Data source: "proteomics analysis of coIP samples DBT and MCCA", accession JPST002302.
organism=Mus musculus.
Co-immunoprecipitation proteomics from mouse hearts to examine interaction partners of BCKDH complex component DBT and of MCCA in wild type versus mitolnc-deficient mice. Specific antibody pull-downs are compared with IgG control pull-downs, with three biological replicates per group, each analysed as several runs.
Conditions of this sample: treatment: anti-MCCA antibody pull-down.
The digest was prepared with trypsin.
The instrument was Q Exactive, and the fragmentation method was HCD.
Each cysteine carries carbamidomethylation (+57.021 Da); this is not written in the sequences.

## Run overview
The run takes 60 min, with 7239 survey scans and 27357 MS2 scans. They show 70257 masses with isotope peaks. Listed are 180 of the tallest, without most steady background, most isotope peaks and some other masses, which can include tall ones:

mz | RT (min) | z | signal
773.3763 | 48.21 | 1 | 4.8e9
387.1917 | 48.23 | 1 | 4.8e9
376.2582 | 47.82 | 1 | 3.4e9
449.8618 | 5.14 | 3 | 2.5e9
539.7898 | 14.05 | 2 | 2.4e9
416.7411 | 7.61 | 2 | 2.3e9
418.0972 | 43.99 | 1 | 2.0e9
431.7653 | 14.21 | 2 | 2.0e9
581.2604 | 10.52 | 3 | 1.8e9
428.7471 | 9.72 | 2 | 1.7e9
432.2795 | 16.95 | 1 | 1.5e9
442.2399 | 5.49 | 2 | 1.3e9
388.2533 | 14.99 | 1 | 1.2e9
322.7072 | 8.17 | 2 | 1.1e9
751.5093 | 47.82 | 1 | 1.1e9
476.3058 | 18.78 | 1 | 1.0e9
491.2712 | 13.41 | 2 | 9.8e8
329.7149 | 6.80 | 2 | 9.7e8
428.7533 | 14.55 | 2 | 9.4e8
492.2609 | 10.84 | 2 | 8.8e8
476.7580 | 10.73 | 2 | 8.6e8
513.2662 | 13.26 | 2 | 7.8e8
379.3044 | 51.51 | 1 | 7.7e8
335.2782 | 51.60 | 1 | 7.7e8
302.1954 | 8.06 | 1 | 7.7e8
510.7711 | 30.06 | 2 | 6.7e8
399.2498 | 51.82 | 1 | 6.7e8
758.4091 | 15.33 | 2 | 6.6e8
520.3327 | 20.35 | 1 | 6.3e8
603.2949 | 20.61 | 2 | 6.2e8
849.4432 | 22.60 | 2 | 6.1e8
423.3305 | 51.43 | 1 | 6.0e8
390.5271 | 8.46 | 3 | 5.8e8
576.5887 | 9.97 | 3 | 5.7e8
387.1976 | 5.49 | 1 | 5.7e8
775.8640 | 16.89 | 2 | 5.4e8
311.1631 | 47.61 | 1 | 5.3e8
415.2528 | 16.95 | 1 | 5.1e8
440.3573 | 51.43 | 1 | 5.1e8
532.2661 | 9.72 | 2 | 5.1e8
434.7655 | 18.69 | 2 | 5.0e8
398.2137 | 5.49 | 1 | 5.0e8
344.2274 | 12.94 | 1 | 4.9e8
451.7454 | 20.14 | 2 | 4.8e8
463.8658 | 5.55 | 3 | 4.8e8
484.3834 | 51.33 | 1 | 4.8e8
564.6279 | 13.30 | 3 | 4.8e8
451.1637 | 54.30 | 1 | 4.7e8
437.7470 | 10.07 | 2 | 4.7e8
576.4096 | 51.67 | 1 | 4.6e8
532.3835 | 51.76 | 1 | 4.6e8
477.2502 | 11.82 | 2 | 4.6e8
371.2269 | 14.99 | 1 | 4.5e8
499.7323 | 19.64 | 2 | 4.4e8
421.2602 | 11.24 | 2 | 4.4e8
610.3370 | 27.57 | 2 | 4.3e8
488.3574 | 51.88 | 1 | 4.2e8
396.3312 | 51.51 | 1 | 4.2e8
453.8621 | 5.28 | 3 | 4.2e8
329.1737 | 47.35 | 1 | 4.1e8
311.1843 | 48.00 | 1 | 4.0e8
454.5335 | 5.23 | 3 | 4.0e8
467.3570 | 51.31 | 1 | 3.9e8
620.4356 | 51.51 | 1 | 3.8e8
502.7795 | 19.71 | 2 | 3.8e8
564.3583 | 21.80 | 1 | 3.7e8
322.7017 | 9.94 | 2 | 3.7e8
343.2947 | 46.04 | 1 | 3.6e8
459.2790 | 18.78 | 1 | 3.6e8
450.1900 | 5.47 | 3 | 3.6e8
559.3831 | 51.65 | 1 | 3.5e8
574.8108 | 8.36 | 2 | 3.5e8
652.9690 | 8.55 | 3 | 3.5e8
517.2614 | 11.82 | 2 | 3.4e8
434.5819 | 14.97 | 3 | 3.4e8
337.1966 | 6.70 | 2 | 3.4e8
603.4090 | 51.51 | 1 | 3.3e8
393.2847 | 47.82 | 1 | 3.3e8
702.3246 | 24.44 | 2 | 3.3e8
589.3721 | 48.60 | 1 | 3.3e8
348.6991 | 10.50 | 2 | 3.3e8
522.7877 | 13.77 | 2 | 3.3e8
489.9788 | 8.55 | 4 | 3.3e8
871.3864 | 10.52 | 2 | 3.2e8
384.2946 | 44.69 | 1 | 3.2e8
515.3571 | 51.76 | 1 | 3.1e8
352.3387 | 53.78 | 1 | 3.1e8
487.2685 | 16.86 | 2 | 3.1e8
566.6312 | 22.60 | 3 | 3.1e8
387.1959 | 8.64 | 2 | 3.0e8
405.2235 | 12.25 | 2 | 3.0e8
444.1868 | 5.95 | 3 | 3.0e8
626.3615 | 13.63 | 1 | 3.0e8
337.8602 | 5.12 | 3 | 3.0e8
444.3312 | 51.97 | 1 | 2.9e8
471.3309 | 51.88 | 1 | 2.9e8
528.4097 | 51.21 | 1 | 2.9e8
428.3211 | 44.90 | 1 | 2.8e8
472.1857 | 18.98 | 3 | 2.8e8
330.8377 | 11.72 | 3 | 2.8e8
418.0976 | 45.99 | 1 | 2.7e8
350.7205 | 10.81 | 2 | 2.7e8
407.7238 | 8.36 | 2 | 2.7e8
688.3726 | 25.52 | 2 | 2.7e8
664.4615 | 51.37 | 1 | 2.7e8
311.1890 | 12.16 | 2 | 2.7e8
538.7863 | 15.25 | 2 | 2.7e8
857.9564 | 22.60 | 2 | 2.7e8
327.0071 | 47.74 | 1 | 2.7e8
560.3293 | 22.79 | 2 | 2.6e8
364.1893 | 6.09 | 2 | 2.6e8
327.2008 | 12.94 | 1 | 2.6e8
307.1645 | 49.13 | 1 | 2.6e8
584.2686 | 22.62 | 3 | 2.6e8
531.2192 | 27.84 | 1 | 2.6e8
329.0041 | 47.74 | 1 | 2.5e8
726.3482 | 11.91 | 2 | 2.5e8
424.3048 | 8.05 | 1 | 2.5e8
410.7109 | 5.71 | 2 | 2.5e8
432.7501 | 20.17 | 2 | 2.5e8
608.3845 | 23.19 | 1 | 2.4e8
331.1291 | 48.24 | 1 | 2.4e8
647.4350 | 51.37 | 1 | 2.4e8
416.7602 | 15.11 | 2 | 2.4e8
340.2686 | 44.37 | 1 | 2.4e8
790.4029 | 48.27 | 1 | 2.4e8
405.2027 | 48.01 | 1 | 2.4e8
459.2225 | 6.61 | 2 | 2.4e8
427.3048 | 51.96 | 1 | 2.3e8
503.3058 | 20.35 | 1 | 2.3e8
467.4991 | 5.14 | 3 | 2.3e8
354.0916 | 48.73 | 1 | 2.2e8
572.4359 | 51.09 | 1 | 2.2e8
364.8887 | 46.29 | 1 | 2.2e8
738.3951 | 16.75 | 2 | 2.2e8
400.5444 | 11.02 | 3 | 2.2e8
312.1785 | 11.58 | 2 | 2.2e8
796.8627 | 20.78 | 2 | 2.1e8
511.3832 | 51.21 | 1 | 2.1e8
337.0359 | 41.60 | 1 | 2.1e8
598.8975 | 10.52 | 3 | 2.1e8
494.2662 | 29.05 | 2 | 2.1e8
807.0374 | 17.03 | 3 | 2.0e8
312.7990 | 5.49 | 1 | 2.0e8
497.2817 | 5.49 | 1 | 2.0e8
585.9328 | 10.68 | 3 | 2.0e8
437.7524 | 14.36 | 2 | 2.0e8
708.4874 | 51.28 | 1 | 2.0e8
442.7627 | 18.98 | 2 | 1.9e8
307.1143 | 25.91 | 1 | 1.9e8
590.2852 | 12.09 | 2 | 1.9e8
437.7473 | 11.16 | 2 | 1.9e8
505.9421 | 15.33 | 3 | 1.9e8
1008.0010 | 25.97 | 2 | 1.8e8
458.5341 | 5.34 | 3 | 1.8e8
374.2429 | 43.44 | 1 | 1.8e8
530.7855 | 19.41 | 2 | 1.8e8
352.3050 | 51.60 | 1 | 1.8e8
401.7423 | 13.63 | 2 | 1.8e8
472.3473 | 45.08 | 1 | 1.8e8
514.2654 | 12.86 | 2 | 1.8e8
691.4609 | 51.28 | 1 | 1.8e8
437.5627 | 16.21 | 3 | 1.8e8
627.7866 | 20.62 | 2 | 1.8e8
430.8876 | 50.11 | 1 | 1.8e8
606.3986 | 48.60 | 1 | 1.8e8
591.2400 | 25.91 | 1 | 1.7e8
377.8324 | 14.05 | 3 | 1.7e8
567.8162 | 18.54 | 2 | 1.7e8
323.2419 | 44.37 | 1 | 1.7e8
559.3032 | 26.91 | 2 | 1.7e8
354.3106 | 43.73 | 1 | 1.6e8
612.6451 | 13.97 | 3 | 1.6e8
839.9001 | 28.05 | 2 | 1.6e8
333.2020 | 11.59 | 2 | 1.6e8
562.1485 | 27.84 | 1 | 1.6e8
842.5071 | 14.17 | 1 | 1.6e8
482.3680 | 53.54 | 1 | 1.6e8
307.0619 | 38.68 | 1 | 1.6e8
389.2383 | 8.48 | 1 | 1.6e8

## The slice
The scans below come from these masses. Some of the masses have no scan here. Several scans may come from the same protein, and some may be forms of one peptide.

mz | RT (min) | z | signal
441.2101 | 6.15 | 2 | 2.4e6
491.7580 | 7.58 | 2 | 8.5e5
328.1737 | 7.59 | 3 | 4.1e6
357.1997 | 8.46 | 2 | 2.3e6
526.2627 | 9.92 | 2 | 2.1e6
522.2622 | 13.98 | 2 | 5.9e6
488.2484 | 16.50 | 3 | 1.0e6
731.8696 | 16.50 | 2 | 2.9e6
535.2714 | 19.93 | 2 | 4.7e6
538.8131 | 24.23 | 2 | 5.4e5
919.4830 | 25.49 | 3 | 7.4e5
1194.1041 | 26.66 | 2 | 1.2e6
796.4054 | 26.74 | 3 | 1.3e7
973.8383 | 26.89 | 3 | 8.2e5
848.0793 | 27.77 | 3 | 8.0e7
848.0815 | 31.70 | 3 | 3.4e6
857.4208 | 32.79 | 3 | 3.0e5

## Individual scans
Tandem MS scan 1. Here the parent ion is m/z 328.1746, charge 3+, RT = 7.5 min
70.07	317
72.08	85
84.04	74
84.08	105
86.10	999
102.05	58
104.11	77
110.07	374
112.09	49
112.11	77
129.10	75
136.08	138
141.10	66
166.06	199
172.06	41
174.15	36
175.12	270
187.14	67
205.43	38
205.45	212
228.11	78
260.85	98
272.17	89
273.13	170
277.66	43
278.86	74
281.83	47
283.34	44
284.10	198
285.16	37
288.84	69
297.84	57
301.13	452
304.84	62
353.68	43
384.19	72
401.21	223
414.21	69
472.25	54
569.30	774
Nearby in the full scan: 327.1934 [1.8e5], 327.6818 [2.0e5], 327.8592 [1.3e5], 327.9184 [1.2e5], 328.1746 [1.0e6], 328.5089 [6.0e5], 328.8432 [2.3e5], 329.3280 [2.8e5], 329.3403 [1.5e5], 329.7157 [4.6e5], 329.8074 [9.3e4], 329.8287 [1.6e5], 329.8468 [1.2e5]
Peak assignments:
y1 175.12
y3 401.21
y4 472.25
y5 569.30
y5++ 285.16
y6++ 353.68
b3 414.21
y3-NH3 384.19
y4-NH3++ 228.11
YH-CO internal 273.13
YH internal 301.13
immonium P 70.07
immonium E-H2O 84.04
immonium L/I 86.10
immonium E 102.05
immonium H 110.07
immonium R-NH3 112.09
immonium Y 136.08
ID: LYHPAPER (prob. 0.99)
Source protein: UPF0598 protein C8orf82 homolog (Q8VE95)

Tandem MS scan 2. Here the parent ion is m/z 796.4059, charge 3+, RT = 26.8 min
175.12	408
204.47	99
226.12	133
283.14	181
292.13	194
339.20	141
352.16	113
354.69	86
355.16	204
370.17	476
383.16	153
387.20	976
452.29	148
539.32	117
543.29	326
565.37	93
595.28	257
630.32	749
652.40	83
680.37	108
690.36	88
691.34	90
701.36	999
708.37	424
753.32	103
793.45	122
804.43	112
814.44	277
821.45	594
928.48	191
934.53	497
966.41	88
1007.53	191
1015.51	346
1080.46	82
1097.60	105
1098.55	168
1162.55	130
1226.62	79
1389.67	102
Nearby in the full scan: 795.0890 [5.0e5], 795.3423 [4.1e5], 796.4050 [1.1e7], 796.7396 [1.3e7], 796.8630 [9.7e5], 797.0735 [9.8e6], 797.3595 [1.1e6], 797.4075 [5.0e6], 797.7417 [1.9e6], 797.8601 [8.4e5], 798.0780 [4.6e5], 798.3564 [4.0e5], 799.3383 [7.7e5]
Peak assignments:
y1 175.12
y3 387.20
y5 543.29
y6 630.32
y7 701.36
y8 814.44
y9 928.48
y10 1015.51
y11 1162.55
b3 283.14
b4 370.17
b6 595.28
b7 708.37
b8 821.45
b9 934.53
b10 1097.60
y11-CH4SO 1098.55
y13-CH4SO 1389.67
b4-H2O 352.16
b7-H2O 690.36
b7-NH3 691.34
b8-NH3 804.43
a7 680.37
a8 793.45
PQ internal 226.12
YQ internal 292.13
PQL internal 339.20
PQLL internal 452.29
PQLLI internal 565.37
ID: PGQSPQLLIYQM(+15.99)SNLASGVPDR (prob. 0.50); alternatively PGQSPQLLLYQM(+15.99)SNLASGVPDR (prob. 0.50)
These differ only by I and L, which have the same mass.
Source protein: Ig kappa chain V-II region 17S29.1 (P03976)

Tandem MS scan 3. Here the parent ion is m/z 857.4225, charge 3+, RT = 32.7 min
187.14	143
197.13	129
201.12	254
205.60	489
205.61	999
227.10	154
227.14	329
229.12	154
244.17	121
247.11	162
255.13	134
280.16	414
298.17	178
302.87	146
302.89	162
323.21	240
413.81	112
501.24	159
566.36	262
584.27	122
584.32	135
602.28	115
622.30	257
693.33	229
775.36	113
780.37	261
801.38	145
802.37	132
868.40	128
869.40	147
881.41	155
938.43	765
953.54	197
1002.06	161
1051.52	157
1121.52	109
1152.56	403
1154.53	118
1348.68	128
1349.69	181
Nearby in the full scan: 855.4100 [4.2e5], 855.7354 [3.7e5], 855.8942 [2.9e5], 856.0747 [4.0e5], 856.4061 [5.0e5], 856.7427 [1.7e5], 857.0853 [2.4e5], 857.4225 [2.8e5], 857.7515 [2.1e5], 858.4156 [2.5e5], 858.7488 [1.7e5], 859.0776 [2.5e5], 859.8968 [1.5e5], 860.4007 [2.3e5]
Peak assignments:
y5 622.30
y6 693.33
y7 780.37
y8 881.41
y9 938.43
y10 1051.52
y11 1152.56
y13 1348.68
b2 229.12
b7 775.36
a2 201.12
PVT-H2O internal 280.16
PVT internal 298.17
y13 13C 1349.69
ID: DIVM(+15.99)TQAVFSNPVTLGTSASISCR (prob. 0.90)
Source protein: Ig kappa chain V-II region 17S29.1 (P03976)

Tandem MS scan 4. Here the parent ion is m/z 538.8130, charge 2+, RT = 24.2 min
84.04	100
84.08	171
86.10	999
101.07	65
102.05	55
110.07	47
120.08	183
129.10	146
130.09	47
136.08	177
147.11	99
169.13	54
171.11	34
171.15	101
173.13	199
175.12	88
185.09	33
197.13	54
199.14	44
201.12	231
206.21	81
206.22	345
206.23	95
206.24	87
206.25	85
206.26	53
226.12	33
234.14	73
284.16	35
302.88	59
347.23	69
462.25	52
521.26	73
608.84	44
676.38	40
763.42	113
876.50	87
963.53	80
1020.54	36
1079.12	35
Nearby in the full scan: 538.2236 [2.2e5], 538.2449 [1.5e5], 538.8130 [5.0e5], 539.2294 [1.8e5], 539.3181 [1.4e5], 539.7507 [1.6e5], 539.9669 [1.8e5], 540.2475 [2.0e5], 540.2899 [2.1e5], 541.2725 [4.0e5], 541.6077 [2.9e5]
Peak assignments:
y1 147.11
y2 234.14
y3 347.23
y4 462.25
y6 676.38
y7 763.42
y8 876.50
y9 963.53
b2 201.12
y1-H2O 129.10
y1-NH3 130.09
a2 173.13
immonium K-NH3 84.08
immonium L/I 86.10
ID: ISLSTLDLSK (prob. 0.99)
Source protein: Ubiquinone biosynthesis protein COQ4 homolog, mitochondrial (Coq4, Q8BGB8)

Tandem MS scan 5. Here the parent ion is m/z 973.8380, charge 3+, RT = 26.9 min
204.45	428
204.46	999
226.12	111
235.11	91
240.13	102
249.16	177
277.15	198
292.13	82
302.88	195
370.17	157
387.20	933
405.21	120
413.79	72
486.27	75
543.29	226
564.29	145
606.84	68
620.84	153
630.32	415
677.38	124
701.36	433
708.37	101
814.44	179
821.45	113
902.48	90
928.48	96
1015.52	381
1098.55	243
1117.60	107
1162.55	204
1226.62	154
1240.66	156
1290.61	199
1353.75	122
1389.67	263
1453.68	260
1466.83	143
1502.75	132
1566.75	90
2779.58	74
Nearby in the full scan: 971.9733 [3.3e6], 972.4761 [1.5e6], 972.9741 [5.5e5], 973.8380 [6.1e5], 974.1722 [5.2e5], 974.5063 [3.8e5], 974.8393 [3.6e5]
Peak assignments:
y3 387.20
y4 486.27
y5 543.29
y6 630.32
y7 701.36
y8 814.44
y9 928.48
y10 1015.52
y11 1162.55
y12 1290.61
y13 1453.68
y14 1566.75
b2 277.15
b3 405.21
b8 902.48
b10++ 564.29
b11 1240.66
b11++ 620.84
b12 1353.75
b12++ 677.38
b13 1466.83
y3-NH3 370.17
y11-CH4SO 1098.55
y13-CH4SO 1389.67
y14-CH4SO 1502.75
a2 249.16
PQ internal 226.12
YQ internal 292.13
ID: YLQKPGQSPQLLIYQM(+15.99)SNLASGVPDR (prob. 0.50); alternatively YLQKPGQSPQLLLYQM(+15.99)SNLASGVPDR (prob. 0.50)
These differ only by I and L, which have the same mass.
Source protein: Ig kappa chain V-II region 17S29.1 (P03976)

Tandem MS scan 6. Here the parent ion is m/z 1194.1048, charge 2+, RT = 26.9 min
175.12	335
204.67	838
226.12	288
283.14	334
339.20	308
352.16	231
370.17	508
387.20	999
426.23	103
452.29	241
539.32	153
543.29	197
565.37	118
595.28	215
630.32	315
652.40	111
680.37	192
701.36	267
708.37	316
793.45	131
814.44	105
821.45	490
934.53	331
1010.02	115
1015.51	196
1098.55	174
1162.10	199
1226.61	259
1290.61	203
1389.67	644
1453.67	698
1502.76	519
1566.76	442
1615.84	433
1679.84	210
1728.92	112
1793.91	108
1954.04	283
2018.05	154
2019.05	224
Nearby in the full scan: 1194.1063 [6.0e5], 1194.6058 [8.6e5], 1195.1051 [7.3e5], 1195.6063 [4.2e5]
Peak assignments:
y1 175.12
y3 387.20
y5 543.29
y6 630.32
y7 701.36
y8 814.44
y10 1015.51
y12 1290.61
y13 1453.67
y14 1566.76
y15 1679.84
y18 2018.05
b3 283.14
b4 370.17
b6 595.28
b7 708.37
b8 821.45
b9 934.53
y11-CH4SO 1098.55
y12-CH4SO 1226.61
y13-CH4SO 1389.67
y14-CH4SO 1502.76
y15-CH4SO 1615.84
y16-CH4SO 1728.92
y18-CH4SO 1954.04
b4-H2O 352.16
a7 680.37
a8 793.45
precursor-CH4SO++ 1162.10
PQ internal 226.12
PQL internal 339.20
SPQL internal 426.23
PQLL internal 452.29
PQLLI internal 565.37
y18 13C 2019.05
ID: PGQSPQLLIYQM(+15.99)SNLASGVPDR (prob. 0.50); alternatively PGQSPQLLLYQM(+15.99)SNLASGVPDR (prob. 0.50)
These differ only by I and L, which have the same mass.
Source protein: Ig kappa chain V-II region 17S29.1 (P03976)

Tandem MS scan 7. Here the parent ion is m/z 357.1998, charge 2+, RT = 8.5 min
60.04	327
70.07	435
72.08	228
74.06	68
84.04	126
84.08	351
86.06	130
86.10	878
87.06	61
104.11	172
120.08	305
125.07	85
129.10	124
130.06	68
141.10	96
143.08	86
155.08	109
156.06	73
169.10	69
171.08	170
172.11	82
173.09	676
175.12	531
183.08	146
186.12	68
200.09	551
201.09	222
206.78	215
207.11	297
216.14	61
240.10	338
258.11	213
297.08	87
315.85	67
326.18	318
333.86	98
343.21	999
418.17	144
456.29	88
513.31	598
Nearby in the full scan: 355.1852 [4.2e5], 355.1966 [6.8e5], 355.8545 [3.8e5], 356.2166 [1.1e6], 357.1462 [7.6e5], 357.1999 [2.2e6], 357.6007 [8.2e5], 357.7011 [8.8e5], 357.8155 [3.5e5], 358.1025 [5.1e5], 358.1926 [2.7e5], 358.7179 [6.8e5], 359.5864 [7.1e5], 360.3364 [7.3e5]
Peak assignments:
y1 175.12
y3 343.21
y4 456.29
b1 84.04
b2 171.08
b3 258.11
y3-NH3 326.18
b3-H2O 240.10
a2 143.08
PA-CO internal 141.10
PA internal 169.10
immonium S 60.04
immonium P 70.07
immonium L/I 86.10
ID: (+26.02)-GSSLPAR (prob. 0.85)
Source protein: Basement membrane-specific heparan sulfate proteoglycan core protein (Hspg2, Q05793)

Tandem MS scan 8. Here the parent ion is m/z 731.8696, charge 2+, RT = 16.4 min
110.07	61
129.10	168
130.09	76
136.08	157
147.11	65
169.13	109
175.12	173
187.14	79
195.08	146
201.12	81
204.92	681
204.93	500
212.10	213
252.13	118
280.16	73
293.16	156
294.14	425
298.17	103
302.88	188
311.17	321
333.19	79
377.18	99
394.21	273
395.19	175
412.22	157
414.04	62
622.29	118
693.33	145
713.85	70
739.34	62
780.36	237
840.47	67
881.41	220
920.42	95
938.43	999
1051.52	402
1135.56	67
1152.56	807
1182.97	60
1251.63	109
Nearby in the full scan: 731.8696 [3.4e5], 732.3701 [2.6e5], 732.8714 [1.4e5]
Relative to scan 3, the neutral mass is about 1107.52 Da lighter. Recurring here: that scan's y5, y6, y7, y8, y9, y10 and y11.
Peak assignments:
y1 175.12
y5 622.29
y6 693.33
y7 780.36
y8 881.41
y9 938.43
y10 1051.52
y11 1152.56
y12 1251.63
b2 212.10
b3 311.17
b4 412.22
y9-H2O 920.42
b2-NH3 195.08
b3-H2O 293.16
b3-NH3 294.14
b4-H2O 394.21
b4-NH3 395.19
VT internal 201.12
PVT-H2O internal 280.16
PVT internal 298.17
ID: NPVTLGTSASISCR (prob. 0.99)
Source protein: Ig kappa chain V-II region 17S29.1 (P03976)

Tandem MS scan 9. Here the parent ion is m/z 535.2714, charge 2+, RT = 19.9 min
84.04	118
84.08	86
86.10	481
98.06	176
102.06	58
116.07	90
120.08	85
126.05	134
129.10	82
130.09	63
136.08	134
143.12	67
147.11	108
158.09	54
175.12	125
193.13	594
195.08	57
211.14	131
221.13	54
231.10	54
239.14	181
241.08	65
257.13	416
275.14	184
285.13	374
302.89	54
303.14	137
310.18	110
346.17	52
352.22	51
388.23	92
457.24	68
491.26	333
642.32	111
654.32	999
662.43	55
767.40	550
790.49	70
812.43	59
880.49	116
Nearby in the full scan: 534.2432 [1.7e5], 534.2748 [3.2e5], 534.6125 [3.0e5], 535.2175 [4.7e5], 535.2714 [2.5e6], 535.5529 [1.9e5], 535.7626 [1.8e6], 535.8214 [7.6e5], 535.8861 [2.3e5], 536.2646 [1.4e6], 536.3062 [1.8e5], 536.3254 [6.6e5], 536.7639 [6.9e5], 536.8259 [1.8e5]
Peak assignments:
y1 147.11
y4 491.26
y5 654.32
y6 767.40
b2 303.14
y1-H2O 129.10
y1-NH3 130.09
b2-H2O 285.13
a2 275.14
a3 388.23
immonium E-H2O 84.04
immonium K-NH3 84.08
immonium L/I 86.10
immonium E 102.06
immonium F 120.08
immonium Y 136.08
ID: (+26.02)-EFIYACLK (prob. 0.70)
Source protein: Exocyst complex component 6B (Exoc6b, A6H5Z3), if the peptide is right

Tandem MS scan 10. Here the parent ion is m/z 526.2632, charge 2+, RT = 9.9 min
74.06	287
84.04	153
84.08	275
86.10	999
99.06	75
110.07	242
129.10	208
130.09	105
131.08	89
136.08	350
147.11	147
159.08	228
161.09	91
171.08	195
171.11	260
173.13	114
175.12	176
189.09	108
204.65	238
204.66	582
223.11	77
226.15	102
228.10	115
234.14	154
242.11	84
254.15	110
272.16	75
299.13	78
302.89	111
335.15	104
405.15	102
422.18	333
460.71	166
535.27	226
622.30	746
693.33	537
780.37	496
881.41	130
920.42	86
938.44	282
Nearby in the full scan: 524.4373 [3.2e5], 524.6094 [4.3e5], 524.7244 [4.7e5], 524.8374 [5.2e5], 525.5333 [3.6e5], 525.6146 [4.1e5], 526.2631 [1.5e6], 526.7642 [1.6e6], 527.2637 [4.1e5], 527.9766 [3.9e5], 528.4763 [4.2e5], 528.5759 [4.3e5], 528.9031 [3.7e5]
Relative to scan 8, the neutral mass is about 411.21 Da lighter. The peaks in common include that scan's y1, y5, y6, y7, y8 and y9.
Peak assignments:
y1 175.12
y2 335.15
y3 422.18
y4 535.27
y5 622.30
y6 693.33
y7 780.37
y8 881.41
y9 938.44
b2 171.11
b3 272.16
y3-NH3 405.15
y9-H2O 920.42
y9-H2O++ 460.71
b3-H2O 254.15
GT-CO internal 131.08
GT internal 159.08
TS-CO internal 161.09
TS-H2O internal 171.08
TS internal 189.09
immonium T 74.06
immonium L/I 86.10
ID: LGTSASISCR (prob. 0.99)
Source protein: Ig kappa chain V-II region 17S29.1 (P03976)

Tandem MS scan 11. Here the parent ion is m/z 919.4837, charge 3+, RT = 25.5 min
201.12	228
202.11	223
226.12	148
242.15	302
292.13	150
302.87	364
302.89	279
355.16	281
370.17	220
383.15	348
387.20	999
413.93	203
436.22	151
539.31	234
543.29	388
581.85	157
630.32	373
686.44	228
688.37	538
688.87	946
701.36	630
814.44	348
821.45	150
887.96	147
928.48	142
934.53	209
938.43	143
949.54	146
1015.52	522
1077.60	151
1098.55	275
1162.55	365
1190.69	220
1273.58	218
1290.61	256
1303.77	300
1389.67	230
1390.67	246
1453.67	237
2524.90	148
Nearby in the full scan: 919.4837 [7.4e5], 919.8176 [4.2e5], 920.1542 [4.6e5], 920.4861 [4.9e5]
Peak assignments:
y3 387.20
y5 543.29
y6 630.32
y7 701.36
y8 814.44
y9 928.48
y10 1015.52
y11 1162.55
y12 1290.61
y13 1453.67
b2 242.15
b10 1077.60
b10++ 539.31
b11 1190.69
b12 1303.77
y3-NH3 370.17
y11-CH4SO 1098.55
y12-NH3 1273.58
y13-CH4SO 1389.67
y16-H2O++ 887.96
PQ internal 226.12
YQ internal 292.13
y13-CH4SO 13C 1390.67
ID: LQKPGQSPQLLIYQM(+15.99)SNLASGVPDR (prob. 0.50); alternatively LQKPGQSPQLLLYQM(+15.99)SNLASGVPDR (prob. 0.50)
These differ only by I and L, which have the same mass.
Source protein: Ig kappa chain V-II region 17S29.1 (P03976)

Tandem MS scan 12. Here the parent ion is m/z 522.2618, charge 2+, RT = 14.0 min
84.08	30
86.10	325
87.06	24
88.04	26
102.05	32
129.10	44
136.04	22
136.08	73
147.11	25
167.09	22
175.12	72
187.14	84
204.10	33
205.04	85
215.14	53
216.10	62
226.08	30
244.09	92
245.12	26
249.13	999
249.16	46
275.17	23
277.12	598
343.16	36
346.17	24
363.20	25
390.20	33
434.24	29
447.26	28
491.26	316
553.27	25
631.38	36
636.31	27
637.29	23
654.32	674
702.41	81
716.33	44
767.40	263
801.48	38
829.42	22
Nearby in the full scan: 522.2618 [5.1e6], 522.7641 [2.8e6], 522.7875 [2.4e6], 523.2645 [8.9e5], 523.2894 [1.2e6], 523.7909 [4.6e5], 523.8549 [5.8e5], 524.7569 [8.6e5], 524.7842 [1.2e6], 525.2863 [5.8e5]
Peak assignments:
y1 147.11
y4 491.26
y5 654.32
y6 767.40
b2 277.12
b3 390.20
b4 553.27
y1-H2O 129.10
y5-NH3 637.29
a1 102.05
a2 249.13
immonium K-NH3 84.08
immonium L/I 86.10
immonium Y 136.08
ID: EFIYACLK (prob. 0.80)
Source protein: Exocyst complex component 6B (Exoc6b, A6H5Z3), if the peptide is right
Looks chimeric with: NEVAALTAAGK [z=2] - b2 244.09, y3 275.17, b3 343.16, y5 447.26, y7 631.38, y8 702.41, y9 801.48

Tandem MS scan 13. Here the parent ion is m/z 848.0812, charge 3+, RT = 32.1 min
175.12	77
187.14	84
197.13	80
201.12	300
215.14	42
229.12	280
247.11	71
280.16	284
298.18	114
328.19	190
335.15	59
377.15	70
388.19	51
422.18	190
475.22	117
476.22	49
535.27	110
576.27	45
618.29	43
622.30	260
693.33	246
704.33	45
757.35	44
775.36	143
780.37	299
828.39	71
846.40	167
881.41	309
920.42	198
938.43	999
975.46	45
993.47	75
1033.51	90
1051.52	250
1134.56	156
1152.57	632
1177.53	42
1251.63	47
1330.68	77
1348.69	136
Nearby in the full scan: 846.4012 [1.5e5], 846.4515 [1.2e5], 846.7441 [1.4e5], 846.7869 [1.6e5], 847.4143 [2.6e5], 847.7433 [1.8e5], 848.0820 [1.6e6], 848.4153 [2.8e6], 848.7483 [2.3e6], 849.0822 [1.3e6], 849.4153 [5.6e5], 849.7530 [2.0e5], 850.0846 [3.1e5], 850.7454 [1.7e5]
Against scan 8, the neutral mass is about 1079.50 Da heavier. Recurring here: scan 8's y5, y6, y7, y8, y9, y10, y11 and y12.
Peak assignments:
y1 175.12
y2 335.15
y3 422.18
y4 535.27
y5 622.30
y6 693.33
y7 780.37
y8 881.41
y9 938.43
y10 1051.52
y11 1152.57
y12 1251.63
y13 1348.69
b2 229.12
b3 328.19
b4 475.22
b5 576.27
b6 704.33
b7 775.36
b8 846.40
b9 993.47
y9-H2O 920.42
y10-H2O 1033.51
y11-H2O 1134.56
y13-H2O 1330.68
b7-H2O 757.35
b8-H2O 828.39
b9-H2O 975.46
a2 201.12
TL-CO internal 187.14
PV internal 197.13
TL internal 215.14
VM(+15.99) internal 247.11
PVT-H2O internal 280.16
PVT internal 298.18
M(+15.99)TQ internal 377.15
VM(+15.99)TQ internal 476.22
ID: DIVM(+15.99)TQAAFSNPVTLGTSASISCR (prob. 0.75)
Source protein: a variant or close relative of Ig kappa chain V-II region 17S29.1 (P03976), if the peptide is right

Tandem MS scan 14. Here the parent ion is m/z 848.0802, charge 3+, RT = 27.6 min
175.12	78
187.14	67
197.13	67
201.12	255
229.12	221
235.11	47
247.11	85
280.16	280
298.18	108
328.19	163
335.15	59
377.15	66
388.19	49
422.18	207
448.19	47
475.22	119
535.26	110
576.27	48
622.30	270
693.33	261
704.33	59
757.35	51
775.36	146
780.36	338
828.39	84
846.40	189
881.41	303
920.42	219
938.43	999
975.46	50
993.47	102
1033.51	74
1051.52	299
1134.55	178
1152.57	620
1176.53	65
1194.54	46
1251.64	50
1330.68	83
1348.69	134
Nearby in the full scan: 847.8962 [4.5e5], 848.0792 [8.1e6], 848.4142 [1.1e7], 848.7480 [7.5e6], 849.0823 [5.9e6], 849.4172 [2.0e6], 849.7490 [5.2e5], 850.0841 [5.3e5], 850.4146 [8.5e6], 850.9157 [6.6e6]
Against scan 8, this peptide measures about 1079.49 Da heavier. Shared peaks include scan 8's y5, y6, y7, y8, y9, y10, y11 and y12.
Peak assignments:
y1 175.12
y2 335.15
y3 422.18
y4 535.26
y5 622.30
y6 693.33
y7 780.36
y8 881.41
y9 938.43
y10 1051.52
y11 1152.57
y12 1251.64
y13 1348.69
b2 229.12
b3 328.19
b4 475.22
b5 576.27
b6 704.33
b7 775.36
b8 846.40
b9 993.47
b11 1194.54
y9-H2O 920.42
y10-H2O 1033.51
y11-H2O 1134.55
y13-H2O 1330.68
b7-H2O 757.35
b8-H2O 828.39
b9-H2O 975.46
b11-H2O 1176.53
a2 201.12
PV internal 197.13
FS internal 235.11
VM(+15.99) internal 247.11
PVT-H2O internal 280.16
PVT internal 298.18
M(+15.99)TQ internal 377.15
M(+15.99)TQA internal 448.19
ID: DIVM(+15.99)TQAAFSNPVTLGTSASISCR (prob. 0.75)
Source protein: a variant or close relative of Ig kappa chain V-II region 17S29.1 (P03976), if the peptide is right

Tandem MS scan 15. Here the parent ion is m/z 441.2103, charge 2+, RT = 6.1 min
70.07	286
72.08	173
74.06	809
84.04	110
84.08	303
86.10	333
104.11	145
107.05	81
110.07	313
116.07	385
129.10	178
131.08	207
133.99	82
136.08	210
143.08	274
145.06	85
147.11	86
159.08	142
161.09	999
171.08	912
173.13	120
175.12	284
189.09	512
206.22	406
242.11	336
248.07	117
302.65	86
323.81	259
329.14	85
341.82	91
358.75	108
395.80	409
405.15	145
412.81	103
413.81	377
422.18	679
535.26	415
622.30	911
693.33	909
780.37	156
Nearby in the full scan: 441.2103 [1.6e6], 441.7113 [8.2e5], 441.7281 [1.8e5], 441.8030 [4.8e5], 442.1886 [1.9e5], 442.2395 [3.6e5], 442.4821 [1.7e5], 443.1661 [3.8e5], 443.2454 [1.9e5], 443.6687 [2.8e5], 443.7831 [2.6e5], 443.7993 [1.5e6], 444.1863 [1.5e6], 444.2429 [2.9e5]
Relative to scan 10, this peptide measures about 170.11 Da lighter. Shared peaks include scan 10's y1, y3, y4, y5, y6 and y7.
Peak assignments:
y1 175.12
y3 422.18
y4 535.26
y5 622.30
y6 693.33
y7 780.37
b2 189.09
y3-NH3 405.15
y5-H2O++ 302.65
b2-H2O 171.08
b3-H2O 242.11
b4-H2O 329.14
a1 74.06
a2 161.09
SA-CO internal 131.08
SA internal 159.08
SC internal 248.07
immonium L/I 86.10
ID: TSASISCR (prob. 0.99)
Source protein: Ig kappa chain V-II region 17S29.1 (P03976)

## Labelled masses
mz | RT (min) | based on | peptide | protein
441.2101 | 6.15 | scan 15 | TSASISCR | Ig kappa chain V-II region 17S29.1 (P03976)
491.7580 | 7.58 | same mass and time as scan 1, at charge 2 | LYHPAPER | UPF0598 protein C8orf82 homolog (Q8VE95)
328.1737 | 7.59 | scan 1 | LYHPAPER | UPF0598 protein C8orf82 homolog (Q8VE95)
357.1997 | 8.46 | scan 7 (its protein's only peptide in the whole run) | (+26.02)-GSSLPAR | Hspg2 (rests on one peptide)
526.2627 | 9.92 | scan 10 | LGTSASISCR | Ig kappa chain V-II region 17S29.1 (P03976)
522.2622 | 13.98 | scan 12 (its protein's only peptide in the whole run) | EFIYACLK (uncertain) | Exoc6b, if the peptide is right (rests on one peptide)
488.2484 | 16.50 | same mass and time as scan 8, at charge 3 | NPVTLGTSASISCR | Ig kappa chain V-II region 17S29.1 (P03976)
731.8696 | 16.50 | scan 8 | NPVTLGTSASISCR | Ig kappa chain V-II region 17S29.1 (P03976)
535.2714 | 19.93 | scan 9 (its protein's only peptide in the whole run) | (+26.02)-EFIYACLK (uncertain) | Exoc6b, if the peptide is right (rests on one peptide)
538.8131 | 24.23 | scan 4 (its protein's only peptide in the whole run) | ISLSTLDLSK | Coq4 (rests on one peptide)
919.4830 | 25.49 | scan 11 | LQKPGQSPQLLIYQM(+15.99)SNLASGVPDR (I or L uncertain) | Ig kappa chain V-II region 17S29.1 (P03976)
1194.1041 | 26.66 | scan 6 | PGQSPQLLIYQM(+15.99)SNLASGVPDR (I or L uncertain) | Ig kappa chain V-II region 17S29.1 (P03976)
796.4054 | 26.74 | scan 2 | PGQSPQLLIYQM(+15.99)SNLASGVPDR (I or L uncertain) | Ig kappa chain V-II region 17S29.1 (P03976)
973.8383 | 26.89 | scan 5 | YLQKPGQSPQLLIYQM(+15.99)SNLASGVPDR (I or L uncertain) | Ig kappa chain V-II region 17S29.1 (P03976)
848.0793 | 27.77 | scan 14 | DIVM(+15.99)TQAAFSNPVTLGTSASISCR (uncertain) | a variant or close relative of Ig kappa chain V-II region 17S29.1 (P03976), if the peptide is right
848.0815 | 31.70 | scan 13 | DIVM(+15.99)TQAAFSNPVTLGTSASISCR (uncertain) | a variant or close relative of Ig kappa chain V-II region 17S29.1 (P03976), if the peptide is right
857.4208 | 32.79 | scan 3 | DIVM(+15.99)TQAVFSNPVTLGTSASISCR | Ig kappa chain V-II region 17S29.1 (P03976)

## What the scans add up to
- Scans 2, 3, 5, 6, 8, 10, 11 and 15: 7 peptides of Ig kappa chain V-II region 17S29.1 (P03976). These scans cover residues 1-24 and 41-66 of its 113 residues. Scans 13 and 14 may belong here too.